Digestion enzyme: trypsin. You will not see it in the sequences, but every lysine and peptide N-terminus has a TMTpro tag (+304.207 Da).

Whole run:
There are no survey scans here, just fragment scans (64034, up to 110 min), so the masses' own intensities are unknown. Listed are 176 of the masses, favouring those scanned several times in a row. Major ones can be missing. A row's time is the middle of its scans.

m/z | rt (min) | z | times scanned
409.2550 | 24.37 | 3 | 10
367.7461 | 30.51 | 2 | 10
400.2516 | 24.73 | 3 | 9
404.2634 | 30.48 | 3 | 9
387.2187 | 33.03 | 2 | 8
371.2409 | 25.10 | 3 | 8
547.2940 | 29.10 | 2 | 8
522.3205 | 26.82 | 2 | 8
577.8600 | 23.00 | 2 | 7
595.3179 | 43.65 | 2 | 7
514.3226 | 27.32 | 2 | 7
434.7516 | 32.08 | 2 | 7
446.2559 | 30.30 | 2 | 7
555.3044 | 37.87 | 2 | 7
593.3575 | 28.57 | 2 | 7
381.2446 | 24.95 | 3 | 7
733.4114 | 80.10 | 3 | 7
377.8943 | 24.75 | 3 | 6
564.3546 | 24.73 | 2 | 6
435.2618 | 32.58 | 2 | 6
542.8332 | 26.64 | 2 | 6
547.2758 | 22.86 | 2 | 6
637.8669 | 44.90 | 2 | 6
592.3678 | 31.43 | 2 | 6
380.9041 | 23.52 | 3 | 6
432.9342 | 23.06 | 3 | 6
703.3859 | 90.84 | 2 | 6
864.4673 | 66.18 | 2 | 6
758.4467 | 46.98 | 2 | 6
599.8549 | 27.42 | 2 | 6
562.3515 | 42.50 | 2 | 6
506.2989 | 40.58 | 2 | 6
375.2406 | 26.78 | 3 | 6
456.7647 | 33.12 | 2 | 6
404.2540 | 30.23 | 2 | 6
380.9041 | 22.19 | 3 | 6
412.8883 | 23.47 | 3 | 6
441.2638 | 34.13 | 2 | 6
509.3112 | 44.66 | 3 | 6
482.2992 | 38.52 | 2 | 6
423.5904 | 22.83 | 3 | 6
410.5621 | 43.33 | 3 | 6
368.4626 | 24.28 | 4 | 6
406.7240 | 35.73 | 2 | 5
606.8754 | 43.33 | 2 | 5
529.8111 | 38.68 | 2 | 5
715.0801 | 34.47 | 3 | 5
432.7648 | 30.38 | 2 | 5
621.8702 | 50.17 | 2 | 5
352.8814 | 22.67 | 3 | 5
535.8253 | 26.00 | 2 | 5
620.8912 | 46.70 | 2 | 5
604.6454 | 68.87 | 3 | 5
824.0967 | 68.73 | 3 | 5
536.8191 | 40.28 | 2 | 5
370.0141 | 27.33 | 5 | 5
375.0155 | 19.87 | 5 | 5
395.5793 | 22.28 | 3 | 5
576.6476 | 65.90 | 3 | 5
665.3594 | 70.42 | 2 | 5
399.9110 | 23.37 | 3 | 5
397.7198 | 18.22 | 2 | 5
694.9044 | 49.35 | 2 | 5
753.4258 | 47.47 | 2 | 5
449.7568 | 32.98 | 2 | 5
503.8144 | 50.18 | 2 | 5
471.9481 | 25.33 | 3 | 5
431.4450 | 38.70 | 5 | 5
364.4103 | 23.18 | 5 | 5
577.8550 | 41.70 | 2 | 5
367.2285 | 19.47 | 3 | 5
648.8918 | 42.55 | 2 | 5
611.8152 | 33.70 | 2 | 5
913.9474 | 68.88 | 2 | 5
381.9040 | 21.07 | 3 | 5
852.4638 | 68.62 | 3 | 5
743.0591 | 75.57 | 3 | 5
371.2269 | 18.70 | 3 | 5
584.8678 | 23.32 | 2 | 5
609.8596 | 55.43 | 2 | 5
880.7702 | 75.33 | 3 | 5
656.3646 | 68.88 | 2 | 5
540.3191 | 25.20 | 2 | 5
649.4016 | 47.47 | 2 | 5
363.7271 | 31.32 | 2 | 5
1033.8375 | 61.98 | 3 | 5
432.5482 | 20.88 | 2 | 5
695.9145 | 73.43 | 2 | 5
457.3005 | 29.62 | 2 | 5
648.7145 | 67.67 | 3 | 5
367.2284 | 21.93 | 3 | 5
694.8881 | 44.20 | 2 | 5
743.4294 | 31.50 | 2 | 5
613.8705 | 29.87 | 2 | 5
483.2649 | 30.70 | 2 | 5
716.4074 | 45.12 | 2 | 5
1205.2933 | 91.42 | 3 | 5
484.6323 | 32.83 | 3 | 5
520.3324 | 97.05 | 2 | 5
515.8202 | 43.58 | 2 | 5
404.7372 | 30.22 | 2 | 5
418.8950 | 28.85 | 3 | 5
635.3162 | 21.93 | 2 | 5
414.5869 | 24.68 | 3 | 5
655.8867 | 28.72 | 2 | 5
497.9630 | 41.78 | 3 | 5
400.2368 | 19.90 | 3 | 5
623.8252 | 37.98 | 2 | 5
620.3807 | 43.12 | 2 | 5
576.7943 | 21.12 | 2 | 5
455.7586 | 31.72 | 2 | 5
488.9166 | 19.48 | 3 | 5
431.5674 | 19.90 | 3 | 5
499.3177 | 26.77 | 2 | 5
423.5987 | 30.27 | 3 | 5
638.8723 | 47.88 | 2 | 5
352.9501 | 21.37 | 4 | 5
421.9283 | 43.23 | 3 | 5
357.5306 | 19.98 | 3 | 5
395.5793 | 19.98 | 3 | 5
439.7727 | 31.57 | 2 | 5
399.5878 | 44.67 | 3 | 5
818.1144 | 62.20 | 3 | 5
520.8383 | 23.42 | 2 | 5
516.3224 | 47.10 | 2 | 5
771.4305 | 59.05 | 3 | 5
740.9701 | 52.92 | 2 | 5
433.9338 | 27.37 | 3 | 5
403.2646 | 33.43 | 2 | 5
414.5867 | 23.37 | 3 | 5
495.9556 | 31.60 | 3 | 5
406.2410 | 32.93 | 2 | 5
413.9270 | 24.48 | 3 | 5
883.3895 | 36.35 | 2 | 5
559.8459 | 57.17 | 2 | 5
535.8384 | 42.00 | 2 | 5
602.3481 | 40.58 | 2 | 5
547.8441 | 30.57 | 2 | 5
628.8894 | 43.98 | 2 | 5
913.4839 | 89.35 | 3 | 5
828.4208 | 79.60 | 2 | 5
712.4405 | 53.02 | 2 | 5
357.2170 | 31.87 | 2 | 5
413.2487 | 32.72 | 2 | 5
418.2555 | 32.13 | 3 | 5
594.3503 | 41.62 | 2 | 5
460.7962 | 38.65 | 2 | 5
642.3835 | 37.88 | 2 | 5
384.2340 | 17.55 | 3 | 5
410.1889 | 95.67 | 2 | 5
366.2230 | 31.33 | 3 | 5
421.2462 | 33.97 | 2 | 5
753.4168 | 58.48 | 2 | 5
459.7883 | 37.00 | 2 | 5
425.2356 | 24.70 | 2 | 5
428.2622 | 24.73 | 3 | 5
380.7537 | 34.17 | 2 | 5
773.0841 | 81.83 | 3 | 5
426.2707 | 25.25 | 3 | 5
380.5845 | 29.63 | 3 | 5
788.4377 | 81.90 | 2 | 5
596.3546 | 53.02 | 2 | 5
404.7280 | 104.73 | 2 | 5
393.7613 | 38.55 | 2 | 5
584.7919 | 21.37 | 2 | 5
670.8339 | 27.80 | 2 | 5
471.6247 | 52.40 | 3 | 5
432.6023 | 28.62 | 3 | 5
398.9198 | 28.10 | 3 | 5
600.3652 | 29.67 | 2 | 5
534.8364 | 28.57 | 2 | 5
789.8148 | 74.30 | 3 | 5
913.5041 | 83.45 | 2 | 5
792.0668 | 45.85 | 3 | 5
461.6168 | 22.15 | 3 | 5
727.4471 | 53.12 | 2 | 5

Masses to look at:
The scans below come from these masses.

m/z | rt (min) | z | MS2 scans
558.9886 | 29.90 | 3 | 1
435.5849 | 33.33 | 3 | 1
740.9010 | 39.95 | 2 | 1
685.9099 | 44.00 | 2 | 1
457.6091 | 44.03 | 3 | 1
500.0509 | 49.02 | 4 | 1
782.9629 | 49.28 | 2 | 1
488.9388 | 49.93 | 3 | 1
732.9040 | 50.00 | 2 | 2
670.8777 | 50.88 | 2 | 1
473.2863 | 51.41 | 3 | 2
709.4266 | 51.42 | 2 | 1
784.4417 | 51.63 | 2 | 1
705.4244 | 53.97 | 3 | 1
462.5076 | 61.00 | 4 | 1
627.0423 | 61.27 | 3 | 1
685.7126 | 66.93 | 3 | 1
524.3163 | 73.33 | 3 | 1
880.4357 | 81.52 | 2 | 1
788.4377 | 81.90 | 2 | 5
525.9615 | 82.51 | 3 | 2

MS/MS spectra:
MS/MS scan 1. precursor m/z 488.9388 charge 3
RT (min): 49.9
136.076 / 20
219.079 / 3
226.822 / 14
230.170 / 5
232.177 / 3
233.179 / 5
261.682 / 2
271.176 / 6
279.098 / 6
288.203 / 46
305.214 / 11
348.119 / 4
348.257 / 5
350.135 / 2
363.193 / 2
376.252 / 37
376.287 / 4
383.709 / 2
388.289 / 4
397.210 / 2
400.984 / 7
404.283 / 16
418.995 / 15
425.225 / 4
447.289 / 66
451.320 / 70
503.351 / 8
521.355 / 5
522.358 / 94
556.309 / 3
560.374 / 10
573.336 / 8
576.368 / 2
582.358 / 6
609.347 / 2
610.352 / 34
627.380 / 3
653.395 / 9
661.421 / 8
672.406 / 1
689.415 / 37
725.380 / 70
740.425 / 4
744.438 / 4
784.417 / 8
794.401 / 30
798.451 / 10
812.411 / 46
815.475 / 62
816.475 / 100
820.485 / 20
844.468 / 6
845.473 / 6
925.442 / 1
Call: AAYDSMAK (secure)
Peak labels:
451.320	y1
522.358	y2
261.682	y2++
653.395	y3
740.425	y4
376.252	b1
447.289	b2
610.352	b3
725.380	b4
812.411	b5
794.401	b5-H2O
925.442	b6-H2O
348.257	a1
582.358	a3
784.417	a5
219.079	internal SM
279.098	internal YD
350.135	internal AYD
136.076	imm. Y
305.214	tag ion

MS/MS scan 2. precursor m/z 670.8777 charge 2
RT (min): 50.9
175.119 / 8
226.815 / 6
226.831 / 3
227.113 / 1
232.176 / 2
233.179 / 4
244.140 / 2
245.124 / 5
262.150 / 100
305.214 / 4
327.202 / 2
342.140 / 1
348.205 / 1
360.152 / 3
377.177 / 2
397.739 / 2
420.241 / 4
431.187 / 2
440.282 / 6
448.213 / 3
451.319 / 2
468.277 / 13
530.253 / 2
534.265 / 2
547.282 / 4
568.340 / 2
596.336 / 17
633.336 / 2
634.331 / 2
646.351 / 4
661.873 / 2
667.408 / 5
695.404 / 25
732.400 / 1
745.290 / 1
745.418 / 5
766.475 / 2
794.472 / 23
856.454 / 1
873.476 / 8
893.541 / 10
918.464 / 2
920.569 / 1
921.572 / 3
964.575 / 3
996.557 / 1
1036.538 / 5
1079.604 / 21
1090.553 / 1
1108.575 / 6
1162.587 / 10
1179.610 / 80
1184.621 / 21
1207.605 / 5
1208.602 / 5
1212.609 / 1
Call: YQVVVADSR (secure)
Peak labels:
175.119	y1
262.150	y2
377.177	y3
448.213	y4
547.282	y5
646.351	y6
745.418	y7
873.476	y8
468.277	b1
596.336	b2
695.404	b3
794.472	b4
893.541	b5
964.575	b6
1079.604	b7
244.140	y2-H2O
245.124	y2-NH3
360.152	y3-NH3
431.187	y4-NH3
530.253	y5-NH3
856.454	y8-NH3
440.282	a1
568.340	a2
667.408	a3
766.475	a4
661.873	prec-H2O++
327.202	internal QVV
305.214	tag ion

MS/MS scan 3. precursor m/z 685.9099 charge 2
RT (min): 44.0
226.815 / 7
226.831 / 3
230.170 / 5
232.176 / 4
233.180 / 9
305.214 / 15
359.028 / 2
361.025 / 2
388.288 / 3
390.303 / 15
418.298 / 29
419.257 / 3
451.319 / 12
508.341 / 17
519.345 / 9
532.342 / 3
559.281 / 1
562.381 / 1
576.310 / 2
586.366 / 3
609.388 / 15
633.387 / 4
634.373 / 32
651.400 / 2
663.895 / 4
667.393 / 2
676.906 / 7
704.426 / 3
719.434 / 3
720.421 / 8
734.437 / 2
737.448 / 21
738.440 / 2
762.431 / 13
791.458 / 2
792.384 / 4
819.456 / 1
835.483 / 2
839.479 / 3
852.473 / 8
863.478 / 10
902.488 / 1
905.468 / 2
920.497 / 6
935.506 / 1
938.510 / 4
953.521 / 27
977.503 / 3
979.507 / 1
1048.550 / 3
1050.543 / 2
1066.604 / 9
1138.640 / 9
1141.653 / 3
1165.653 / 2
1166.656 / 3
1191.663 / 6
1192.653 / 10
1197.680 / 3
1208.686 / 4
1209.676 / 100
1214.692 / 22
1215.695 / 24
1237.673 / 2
Call: ITDQTGK (secure)
Peak labels:
451.319	y1
508.341	y2
609.388	y3
737.448	y4
852.473	y5
953.521	y6
418.298	b1
519.345	b2
634.373	b3
762.431	b4
863.478	b5
920.497	b6
719.434	y4-H2O
720.421	y4-NH3
935.506	y6-H2O
902.488	b6-H2O
390.303	a1
734.437	a4
835.483	a5
676.906	prec-H2O++
305.214	tag ion

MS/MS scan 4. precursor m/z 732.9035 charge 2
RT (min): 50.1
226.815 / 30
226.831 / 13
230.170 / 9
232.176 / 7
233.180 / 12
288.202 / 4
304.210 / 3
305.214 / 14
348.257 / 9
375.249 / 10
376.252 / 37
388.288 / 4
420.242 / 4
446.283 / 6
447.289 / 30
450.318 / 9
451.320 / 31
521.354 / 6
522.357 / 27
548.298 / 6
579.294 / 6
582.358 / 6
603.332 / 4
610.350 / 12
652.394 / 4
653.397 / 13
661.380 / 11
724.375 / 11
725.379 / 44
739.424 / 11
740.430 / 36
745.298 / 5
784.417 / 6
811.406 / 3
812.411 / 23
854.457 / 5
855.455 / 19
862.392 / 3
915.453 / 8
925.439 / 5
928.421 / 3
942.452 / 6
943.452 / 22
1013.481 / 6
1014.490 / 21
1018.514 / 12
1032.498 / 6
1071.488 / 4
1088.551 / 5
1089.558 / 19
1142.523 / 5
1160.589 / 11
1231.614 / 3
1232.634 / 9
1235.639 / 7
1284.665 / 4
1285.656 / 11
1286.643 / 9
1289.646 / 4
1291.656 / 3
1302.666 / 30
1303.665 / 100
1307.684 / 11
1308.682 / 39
Same neutral mass as scan 1, in a different charge state and at about the same time. Shared peaks include scan 1's b2, b3, b4, b5, y1, y2, y3 and y4.
Call: AAYDSMAK (secure)
Peak labels:
451.320	y1
522.357	y2
653.397	y3
740.430	y4
855.455	y5
1018.514	y6
1089.558	y7
376.252	b1
447.289	b2
610.350	b3
725.379	b4
812.411	b5
943.452	b6
1014.490	b7
925.439	b6-H2O
348.257	a1
582.358	a3
784.417	a5
915.453	a6
305.214	tag ion

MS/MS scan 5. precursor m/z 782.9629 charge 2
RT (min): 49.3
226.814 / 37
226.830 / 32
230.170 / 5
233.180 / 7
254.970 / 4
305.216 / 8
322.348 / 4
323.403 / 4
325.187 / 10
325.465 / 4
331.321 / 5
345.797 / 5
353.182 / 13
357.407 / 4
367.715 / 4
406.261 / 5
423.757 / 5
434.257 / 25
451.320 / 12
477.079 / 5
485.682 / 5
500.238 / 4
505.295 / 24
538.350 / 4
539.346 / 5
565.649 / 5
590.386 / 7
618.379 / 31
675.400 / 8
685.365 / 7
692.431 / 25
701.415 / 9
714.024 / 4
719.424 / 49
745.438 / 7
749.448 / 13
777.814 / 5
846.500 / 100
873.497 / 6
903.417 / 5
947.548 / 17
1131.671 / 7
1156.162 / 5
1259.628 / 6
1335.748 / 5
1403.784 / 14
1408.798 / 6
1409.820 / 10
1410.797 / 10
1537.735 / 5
Call: EALTPGPGSK (secure)
Peak labels:
451.320	y1
538.350	y2
692.431	y4
749.448	y5
846.500	y6
423.757	y6++
947.548	y7
1131.671	y9
434.257	b1
505.295	b2
618.379	b3
719.424	b4
873.497	b6
675.400	y4-NH3
701.415	b4-H2O
406.261	a1
590.386	a3
353.182	internal TPGP
305.216	tag ion

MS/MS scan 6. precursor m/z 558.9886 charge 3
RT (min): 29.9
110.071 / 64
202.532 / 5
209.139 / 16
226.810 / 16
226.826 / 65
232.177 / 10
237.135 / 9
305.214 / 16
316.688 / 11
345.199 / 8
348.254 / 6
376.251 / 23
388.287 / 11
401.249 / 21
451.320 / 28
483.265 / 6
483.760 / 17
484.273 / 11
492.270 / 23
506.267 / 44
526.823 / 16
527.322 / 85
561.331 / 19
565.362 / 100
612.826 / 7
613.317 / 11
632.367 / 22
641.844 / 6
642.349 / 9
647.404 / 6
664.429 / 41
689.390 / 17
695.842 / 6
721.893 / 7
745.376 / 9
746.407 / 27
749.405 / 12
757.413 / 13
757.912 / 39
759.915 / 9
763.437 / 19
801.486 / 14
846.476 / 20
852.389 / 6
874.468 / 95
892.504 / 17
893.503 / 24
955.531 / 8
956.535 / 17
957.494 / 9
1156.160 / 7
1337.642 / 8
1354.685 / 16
Call: AQGAGGQHVNK (secure)
Peak labels:
451.320	y1
565.362	y2
664.429	y3
801.486	y4
401.249	y4++
376.251	b1
561.331	b3
632.367	b4
689.390	b5
746.407	b6
874.468	b7
506.267	b8++
612.826	b10++
647.404	y3-NH3
641.844	y10-NH3++
348.254	a1
846.476	a7
209.139	internal HV-CO
237.135	internal HV
110.071	imm. H
305.214	tag ion
642.349	y10-NH3++ isotope

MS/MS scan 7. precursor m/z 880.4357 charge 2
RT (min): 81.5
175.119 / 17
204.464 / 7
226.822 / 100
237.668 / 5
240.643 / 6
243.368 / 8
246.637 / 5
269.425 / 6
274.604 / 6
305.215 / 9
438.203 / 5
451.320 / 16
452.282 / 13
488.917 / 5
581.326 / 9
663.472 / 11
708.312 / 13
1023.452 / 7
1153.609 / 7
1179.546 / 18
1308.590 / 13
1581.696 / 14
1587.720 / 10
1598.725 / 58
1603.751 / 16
Call: FEGVSVETWMDR (probable)
Peak labels:
175.119	y1
708.312	y5
1023.452	y8
1179.546	y10
1308.590	y11
452.282	b1
581.326	b2
1153.609	b8
305.215	tag ion

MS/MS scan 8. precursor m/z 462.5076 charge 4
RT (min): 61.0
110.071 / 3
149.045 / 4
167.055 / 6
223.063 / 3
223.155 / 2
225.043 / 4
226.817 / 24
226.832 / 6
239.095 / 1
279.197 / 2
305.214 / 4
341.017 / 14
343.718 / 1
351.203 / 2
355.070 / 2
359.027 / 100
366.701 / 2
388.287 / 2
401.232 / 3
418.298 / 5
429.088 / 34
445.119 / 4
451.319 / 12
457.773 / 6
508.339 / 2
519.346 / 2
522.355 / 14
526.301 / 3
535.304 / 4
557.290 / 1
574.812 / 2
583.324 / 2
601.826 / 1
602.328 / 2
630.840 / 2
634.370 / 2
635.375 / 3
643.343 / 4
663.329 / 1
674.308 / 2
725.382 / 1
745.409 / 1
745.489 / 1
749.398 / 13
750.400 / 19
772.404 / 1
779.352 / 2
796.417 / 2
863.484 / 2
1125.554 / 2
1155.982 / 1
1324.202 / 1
Call: TEFNHIDEIIRR (probable)
Peak labels:
279.197	y4++
343.718	y5++
401.232	y6++
457.773	y7++
526.301	y8++
351.203	y8+++
583.324	y9++
535.304	b2
796.417	b4
574.812	y9-NH3++
110.071	imm. H
305.214	tag ion

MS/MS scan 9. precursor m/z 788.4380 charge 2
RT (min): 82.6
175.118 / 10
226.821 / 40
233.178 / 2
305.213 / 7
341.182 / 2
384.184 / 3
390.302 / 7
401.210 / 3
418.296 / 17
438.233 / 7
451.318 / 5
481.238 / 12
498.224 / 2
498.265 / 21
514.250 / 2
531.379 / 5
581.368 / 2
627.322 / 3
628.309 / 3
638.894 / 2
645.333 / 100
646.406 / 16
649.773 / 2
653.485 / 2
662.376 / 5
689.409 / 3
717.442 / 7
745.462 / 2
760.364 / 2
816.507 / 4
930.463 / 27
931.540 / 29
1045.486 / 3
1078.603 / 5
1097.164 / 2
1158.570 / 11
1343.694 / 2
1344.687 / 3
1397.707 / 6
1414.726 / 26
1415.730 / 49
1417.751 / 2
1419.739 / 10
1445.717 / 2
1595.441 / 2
Call: ILDAVDFPPER (secure)
Peak labels:
175.118	y1
401.210	y3
498.265	y4
645.333	y5
760.364	y6
930.463	y8
1045.486	y9
1158.570	y10
418.296	b1
531.379	b2
646.406	b3
717.442	b4
816.507	b5
931.540	b6
1078.603	b7
384.184	y3-NH3
481.238	y4-NH3
627.322	y5-H2O
628.309	y5-NH3
390.302	a1
305.213	tag ion

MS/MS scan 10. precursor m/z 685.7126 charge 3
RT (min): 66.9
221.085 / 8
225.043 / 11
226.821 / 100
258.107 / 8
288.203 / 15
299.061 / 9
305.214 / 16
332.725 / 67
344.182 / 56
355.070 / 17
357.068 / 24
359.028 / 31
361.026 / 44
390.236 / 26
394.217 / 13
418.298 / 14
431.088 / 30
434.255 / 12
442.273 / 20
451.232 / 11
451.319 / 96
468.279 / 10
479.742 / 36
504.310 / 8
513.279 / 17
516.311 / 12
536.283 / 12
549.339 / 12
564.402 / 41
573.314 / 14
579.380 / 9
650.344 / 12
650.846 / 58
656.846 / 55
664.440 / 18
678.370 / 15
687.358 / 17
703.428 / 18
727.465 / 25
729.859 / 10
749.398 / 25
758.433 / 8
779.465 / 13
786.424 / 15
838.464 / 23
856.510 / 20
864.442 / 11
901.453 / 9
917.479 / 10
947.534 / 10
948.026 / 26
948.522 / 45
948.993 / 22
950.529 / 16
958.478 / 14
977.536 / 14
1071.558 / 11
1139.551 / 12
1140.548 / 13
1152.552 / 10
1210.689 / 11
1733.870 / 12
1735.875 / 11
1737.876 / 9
Call: HMNVN[Deamidated]GIQEYLK (secure)
Peak labels:
451.319	y1
564.402	y2
727.465	y3
856.510	y4
442.273	b1
573.314	b2
687.358	b3
344.182	b3++
786.424	b4
901.453	b5
451.232	b5++
958.478	b6
479.742	b6++
1071.558	b7
536.283	b7++
758.433	a4
305.214	tag ion

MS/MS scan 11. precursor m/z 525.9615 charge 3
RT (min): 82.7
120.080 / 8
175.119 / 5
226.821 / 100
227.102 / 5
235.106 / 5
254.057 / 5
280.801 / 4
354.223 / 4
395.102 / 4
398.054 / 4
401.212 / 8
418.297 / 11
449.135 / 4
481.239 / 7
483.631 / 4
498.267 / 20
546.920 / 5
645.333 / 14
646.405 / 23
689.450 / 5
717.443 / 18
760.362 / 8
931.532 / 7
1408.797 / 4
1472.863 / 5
Same neutral mass as scan 9, at another charge and at about the same time. Recurring here: that scan's b3, b4, b6, y1, y3, y4, y5 and y6.
Call: ILDAVDFPPER (secure)
Peak labels:
175.119	y1
401.212	y3
498.267	y4
645.333	y5
760.362	y6
418.297	b1
646.405	b3
717.443	b4
931.532	b6
481.239	y4-NH3
689.450	a4
227.102	internal PE
120.080	imm. F

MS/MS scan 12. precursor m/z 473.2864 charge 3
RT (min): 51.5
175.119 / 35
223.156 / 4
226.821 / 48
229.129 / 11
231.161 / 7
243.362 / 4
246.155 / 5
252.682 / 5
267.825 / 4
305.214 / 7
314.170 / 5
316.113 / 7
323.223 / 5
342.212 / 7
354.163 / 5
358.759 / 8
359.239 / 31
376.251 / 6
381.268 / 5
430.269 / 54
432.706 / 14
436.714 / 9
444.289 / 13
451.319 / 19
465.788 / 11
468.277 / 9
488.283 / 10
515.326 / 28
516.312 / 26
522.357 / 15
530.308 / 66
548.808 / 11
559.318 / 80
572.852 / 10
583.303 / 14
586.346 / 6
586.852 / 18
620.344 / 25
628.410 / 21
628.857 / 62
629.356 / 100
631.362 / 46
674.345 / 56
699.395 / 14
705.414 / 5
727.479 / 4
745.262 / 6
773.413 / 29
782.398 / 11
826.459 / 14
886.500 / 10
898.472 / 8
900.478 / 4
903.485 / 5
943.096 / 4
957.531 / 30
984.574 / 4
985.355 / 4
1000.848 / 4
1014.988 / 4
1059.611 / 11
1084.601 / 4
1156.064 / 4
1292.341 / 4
Call: RALVDAELAR (secure)
Peak labels:
175.119	y1
246.155	y2
359.239	y3
488.283	y4
559.318	y5
674.345	y6
773.413	y7
886.500	y8
957.531	y9
231.161	b1++
323.223	b3++
430.269	b5++
465.788	b6++
1059.611	b7
530.308	b7++
586.852	b8++
229.129	y2-NH3
342.212	y3-NH3
515.326	b2-NH3
628.410	b3-NH3
727.479	b4-NH3
314.170	internal AEL
316.113	internal DAE
305.214	tag ion

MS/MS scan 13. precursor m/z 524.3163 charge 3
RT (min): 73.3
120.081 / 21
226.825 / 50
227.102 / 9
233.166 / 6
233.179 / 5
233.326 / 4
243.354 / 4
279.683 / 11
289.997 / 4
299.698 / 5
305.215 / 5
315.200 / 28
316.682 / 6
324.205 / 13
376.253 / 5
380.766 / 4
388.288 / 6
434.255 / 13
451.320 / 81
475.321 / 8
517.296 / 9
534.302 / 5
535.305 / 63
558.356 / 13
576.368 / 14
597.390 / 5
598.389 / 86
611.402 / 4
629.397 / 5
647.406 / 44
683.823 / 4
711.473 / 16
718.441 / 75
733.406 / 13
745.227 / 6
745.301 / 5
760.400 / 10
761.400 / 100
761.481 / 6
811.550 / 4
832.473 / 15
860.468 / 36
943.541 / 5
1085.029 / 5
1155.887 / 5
Call: ETPEVLFK (secure)
Peak labels:
451.320	y1
598.389	y2
299.698	y2++
711.473	y3
434.255	b1
535.305	b2
761.400	b4
860.468	b5
517.296	b2-H2O
733.406	a4
832.473	a5
227.102	internal PE
120.081	imm. F
305.215	tag ion

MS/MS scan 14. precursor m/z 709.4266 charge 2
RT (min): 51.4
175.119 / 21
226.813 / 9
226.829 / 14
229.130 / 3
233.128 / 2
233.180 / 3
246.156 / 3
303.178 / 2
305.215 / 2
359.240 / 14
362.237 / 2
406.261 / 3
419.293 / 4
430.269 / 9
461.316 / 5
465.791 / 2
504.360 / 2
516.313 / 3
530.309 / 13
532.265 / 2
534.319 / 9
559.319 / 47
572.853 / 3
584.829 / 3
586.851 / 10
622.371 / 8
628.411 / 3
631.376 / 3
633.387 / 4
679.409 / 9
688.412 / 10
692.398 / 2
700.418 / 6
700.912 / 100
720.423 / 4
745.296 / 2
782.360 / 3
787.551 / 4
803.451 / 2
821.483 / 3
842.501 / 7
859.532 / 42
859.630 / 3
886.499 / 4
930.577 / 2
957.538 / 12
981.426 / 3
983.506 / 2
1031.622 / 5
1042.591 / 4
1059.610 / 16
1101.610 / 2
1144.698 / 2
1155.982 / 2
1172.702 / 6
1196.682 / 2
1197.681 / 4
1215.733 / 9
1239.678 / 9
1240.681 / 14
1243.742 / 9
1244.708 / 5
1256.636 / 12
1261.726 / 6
Same neutral mass as scan 12, at another charge and at about the same time. The peaks in common include scan 12's b7++, b8++, y1, y2, y3, y5, y8 and y9.
Call: RALVDAELAR (secure)
Peak labels:
175.119	y1
246.156	y2
359.240	y3
559.319	y5
886.499	y8
957.538	y9
461.316	b1
859.532	b5
430.269	b5++
930.577	b6
465.791	b6++
1059.610	b7
530.309	b7++
1172.702	b8
586.851	b8++
1243.742	b9
622.371	b9++
229.130	y2-NH3
628.411	b3-NH3
842.501	b5-NH3
1042.591	b7-NH3
504.360	a2
1031.622	a7
1144.698	a8
1215.733	a9
700.418	prec-H2O++
700.912	prec-NH3++
305.215	tag ion

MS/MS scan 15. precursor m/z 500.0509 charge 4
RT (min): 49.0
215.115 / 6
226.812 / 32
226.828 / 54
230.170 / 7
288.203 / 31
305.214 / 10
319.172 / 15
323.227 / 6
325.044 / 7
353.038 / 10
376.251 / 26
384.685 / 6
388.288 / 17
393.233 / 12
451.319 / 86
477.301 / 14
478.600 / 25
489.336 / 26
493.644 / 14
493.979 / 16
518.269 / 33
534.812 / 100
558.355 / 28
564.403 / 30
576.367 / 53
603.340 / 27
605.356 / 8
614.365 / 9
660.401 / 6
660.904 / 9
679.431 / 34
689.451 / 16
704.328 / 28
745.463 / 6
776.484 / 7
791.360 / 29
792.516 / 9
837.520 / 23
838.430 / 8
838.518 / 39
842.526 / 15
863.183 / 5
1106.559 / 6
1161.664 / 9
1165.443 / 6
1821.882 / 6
Call: KSEDHIDLK (probable)
Peak labels:
451.319	y1
564.403	y2
679.431	y3
792.516	y4
477.301	b3++
534.812	b4++
603.340	b5++
478.600	b7+++
305.214	tag ion

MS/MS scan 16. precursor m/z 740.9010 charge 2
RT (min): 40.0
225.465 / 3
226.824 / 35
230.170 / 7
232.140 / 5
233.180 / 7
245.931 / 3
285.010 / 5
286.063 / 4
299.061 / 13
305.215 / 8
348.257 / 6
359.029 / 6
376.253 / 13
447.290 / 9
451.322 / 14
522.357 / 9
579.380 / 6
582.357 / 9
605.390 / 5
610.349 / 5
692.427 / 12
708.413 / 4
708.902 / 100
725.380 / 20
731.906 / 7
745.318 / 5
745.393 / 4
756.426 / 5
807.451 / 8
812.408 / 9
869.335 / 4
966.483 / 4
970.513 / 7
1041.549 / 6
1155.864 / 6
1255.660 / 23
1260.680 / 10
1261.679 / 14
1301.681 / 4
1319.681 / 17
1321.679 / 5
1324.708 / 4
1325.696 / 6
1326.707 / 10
Against scan 1, this peptide measures about 15.99 Da heavier. The peaks in common include that scan's b1, b2, b3, b4, b5, y1 and y2. Moved by the same mass: scan 1's y4 to 756.426.
Call: AAYDSM[Oxidation]AK (secure)
Peak labels:
451.322	y1
522.357	y2
756.426	y4
376.253	b1
447.290	b2
610.349	b3
725.380	b4
812.408	b5
692.427	y4-CH4SO
807.451	y5-CH4SO
970.513	y6-CH4SO
1041.549	y7-CH4SO
966.483	b7-CH4SO
348.257	a1
582.357	a3
708.902	prec-CH4SO++
731.906	prec-H2O++
305.215	tag ion

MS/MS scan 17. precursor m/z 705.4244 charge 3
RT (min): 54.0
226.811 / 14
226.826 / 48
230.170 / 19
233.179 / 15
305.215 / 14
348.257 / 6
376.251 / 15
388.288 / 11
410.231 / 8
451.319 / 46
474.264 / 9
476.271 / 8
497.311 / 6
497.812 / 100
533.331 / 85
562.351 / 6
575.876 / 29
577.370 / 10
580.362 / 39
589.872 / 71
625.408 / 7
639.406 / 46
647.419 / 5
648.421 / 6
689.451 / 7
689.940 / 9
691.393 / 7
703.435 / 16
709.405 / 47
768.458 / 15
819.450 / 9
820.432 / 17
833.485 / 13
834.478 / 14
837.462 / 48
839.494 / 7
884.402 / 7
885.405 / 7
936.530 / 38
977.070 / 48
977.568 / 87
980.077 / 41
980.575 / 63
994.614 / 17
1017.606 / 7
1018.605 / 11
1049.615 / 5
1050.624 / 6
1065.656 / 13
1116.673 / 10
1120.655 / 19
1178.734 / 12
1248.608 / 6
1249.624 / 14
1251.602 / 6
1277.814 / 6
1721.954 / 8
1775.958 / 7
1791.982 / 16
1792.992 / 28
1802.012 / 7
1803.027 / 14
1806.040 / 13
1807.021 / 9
Call: AKADAIVQEEK (secure)
Peak labels:
451.319	y1
580.362	y2
709.405	y3
837.462	y4
936.530	y5
1049.615	y6
1120.655	y7
376.251	b1
994.614	b4
497.812	b4++
1065.656	b5
533.331	b5++
1178.734	b6
589.872	b6++
1277.814	b7
639.406	b7++
703.435	b8++
562.351	y2-H2O
691.393	y3-H2O
819.450	y4-H2O
820.432	y4-NH3
410.231	y4-H2O++
348.257	a1
305.215	tag ion
1050.624	y6 isotope

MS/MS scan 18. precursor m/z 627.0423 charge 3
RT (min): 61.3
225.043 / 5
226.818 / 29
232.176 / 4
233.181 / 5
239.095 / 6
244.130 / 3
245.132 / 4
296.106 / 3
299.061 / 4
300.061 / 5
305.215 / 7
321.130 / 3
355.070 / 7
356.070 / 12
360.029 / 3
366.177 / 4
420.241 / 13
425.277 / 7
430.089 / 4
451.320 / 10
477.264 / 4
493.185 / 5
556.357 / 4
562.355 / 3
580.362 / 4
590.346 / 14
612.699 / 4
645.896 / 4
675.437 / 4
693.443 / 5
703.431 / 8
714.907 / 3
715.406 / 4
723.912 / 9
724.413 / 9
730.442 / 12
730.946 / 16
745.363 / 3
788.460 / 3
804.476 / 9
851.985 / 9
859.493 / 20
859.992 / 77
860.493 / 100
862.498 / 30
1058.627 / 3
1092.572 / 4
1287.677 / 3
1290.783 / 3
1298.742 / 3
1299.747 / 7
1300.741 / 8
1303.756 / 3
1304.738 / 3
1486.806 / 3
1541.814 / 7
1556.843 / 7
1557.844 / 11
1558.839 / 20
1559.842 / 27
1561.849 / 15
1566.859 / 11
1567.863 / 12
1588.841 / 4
Call: DGIITPERLEK (secure)
Peak labels:
451.320	y1
580.362	y2
693.443	y3
425.277	y4++
730.442	y10++
420.241	b1
477.264	b2
590.346	b3
703.431	b4
804.476	b5
1299.747	b9
714.907	b10++
675.437	y3-H2O
1058.627	y6-NH3
562.355	a3
305.215	tag ion
715.406	b10++ isotope
730.946	y10++ isotope
1300.741	b9 isotope

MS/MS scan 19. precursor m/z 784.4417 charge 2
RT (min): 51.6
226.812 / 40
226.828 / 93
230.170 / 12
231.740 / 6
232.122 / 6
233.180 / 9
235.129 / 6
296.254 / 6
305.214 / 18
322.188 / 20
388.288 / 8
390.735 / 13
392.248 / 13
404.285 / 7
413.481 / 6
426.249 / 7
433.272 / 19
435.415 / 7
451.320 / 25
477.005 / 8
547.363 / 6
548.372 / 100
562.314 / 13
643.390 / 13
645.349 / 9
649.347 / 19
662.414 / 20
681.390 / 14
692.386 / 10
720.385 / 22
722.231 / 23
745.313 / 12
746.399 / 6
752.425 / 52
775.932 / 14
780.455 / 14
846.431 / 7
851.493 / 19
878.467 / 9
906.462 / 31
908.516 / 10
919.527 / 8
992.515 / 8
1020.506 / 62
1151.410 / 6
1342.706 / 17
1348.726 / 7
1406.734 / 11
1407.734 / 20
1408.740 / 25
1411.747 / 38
Call: QESAWNPK (secure)
Peak labels:
451.320	y1
548.372	y2
662.414	y3
919.527	y5
433.272	b1
562.314	b2
649.347	b3
720.385	b4
906.462	b5
1020.506	b6
692.386	a4
878.467	a5
992.515	a6
775.932	prec-NH3++
305.214	tag ion

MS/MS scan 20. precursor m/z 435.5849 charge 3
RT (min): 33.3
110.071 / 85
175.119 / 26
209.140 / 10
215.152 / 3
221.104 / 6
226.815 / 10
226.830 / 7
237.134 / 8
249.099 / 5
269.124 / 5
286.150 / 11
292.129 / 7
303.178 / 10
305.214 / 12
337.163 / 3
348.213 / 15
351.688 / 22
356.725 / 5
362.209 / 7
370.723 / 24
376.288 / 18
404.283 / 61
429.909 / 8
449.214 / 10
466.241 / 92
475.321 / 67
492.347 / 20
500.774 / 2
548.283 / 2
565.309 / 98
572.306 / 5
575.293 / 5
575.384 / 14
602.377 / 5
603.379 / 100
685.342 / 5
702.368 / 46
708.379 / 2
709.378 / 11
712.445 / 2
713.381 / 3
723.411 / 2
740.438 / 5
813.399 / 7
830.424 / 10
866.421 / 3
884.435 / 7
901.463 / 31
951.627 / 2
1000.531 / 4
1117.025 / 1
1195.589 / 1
Call: VAQHVYQR (secure)
Peak labels:
175.119	y1
303.178	y2
466.241	y3
565.309	y4
702.368	y5
351.688	y5++
830.424	y6
901.463	y7
404.283	b1
475.321	b2
603.379	b3
740.438	b4
370.723	b4++
286.150	y2-NH3
449.214	y3-NH3
548.283	y4-NH3
685.342	y5-NH3
813.399	y6-NH3
884.435	y7-NH3
723.411	b4-NH3
362.209	b4-NH3++
376.288	a1
575.384	a3
712.445	a4
429.909	prec-NH3+++
209.140	internal HV-CO
237.134	internal HV
292.129	internal YQ
337.163	internal AQH
110.071	imm. H
305.214	tag ion

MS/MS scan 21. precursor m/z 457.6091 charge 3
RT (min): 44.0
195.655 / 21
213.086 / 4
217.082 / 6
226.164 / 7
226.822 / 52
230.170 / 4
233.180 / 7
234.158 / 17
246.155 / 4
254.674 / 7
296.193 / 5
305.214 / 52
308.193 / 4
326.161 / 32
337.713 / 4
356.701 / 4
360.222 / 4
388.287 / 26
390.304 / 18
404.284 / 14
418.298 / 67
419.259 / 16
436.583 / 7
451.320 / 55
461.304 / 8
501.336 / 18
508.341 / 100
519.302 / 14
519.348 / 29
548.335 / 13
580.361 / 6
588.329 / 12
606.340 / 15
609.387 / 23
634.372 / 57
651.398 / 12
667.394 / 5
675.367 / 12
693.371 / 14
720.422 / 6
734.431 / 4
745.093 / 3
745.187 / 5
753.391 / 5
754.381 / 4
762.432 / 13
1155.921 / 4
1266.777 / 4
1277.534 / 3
The same neutral mass as scan 3, at another charge and at about the same time. Recurring here: scan 3's b1, b2, b3, b4, y1, y2 and y3.
Call: ITDQTGK (probable)
Peak labels:
451.320	y1
226.164	y1++
508.341	y2
254.674	y2++
609.387	y3
418.298	b1
519.348	b2
634.372	b3
762.432	b4
296.193	y3-H2O++
720.422	y4-NH3
360.222	y4-H2O++
501.336	b2-H2O
390.304	a1
734.431	a4
217.082	internal TD
305.214	tag ion

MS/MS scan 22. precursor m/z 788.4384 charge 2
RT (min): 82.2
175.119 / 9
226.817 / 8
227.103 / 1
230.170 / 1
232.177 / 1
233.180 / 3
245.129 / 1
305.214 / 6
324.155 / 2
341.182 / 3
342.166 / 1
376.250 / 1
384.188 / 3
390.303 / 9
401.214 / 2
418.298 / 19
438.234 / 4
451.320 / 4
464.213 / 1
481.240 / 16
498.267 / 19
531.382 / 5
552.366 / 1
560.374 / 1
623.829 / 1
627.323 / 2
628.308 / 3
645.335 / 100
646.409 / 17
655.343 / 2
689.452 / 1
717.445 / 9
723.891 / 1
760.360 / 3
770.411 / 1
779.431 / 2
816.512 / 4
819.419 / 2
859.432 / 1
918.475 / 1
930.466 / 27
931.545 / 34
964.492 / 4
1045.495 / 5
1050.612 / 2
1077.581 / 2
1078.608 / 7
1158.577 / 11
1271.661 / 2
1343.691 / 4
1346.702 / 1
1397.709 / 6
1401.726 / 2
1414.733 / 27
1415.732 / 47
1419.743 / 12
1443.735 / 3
Same neutral mass as scan 11, at another charge and at about the same time. Recurring here: that scan's b3, b4, b6, y1, y3, y4, y5 and y6.
Call: ILDAVDFPPER (secure)
Peak labels:
175.119	y1
401.214	y3
498.267	y4
645.335	y5
760.360	y6
859.432	y7
930.466	y8
1045.495	y9
1158.577	y10
418.298	b1
531.382	b2
646.409	b3
717.445	b4
816.512	b5
931.545	b6
1078.608	b7
384.188	y3-NH3
481.240	y4-NH3
627.323	y5-H2O
628.308	y5-NH3
390.303	a1
689.452	a4
1050.612	a7
779.431	prec-H2O++
227.103	internal PE
245.129	internal FP
324.155	internal PPE
305.214	tag ion

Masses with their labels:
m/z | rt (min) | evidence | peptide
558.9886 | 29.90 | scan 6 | AQGAGGQHVNK
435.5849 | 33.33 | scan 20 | VAQHVYQR
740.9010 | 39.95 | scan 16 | AAYDSM[Oxidation]AK
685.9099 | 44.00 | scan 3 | ITDQTGK
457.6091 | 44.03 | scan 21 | ITDQTGK
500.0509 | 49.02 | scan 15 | KSEDHIDLK
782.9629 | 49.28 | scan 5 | EALTPGPGSK
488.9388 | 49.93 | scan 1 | AAYDSMAK
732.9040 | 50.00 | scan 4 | AAYDSMAK
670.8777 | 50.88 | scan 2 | YQVVVADSR
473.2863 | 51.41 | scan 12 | RALVDAELAR
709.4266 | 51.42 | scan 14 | RALVDAELAR
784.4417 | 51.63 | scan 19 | QESAWNPK
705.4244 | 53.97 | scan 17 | AKADAIVQEEK
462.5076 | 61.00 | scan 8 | TEFNHIDEIIRR
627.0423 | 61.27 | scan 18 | DGIITPERLEK
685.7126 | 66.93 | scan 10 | HMNVN[Deamidated]GIQEYLK
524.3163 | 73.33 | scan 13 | ETPEVLFK
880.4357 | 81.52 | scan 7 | FEGVSVETWMDR
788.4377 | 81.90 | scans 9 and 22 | ILDAVDFPPER
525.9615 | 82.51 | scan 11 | ILDAVDFPPER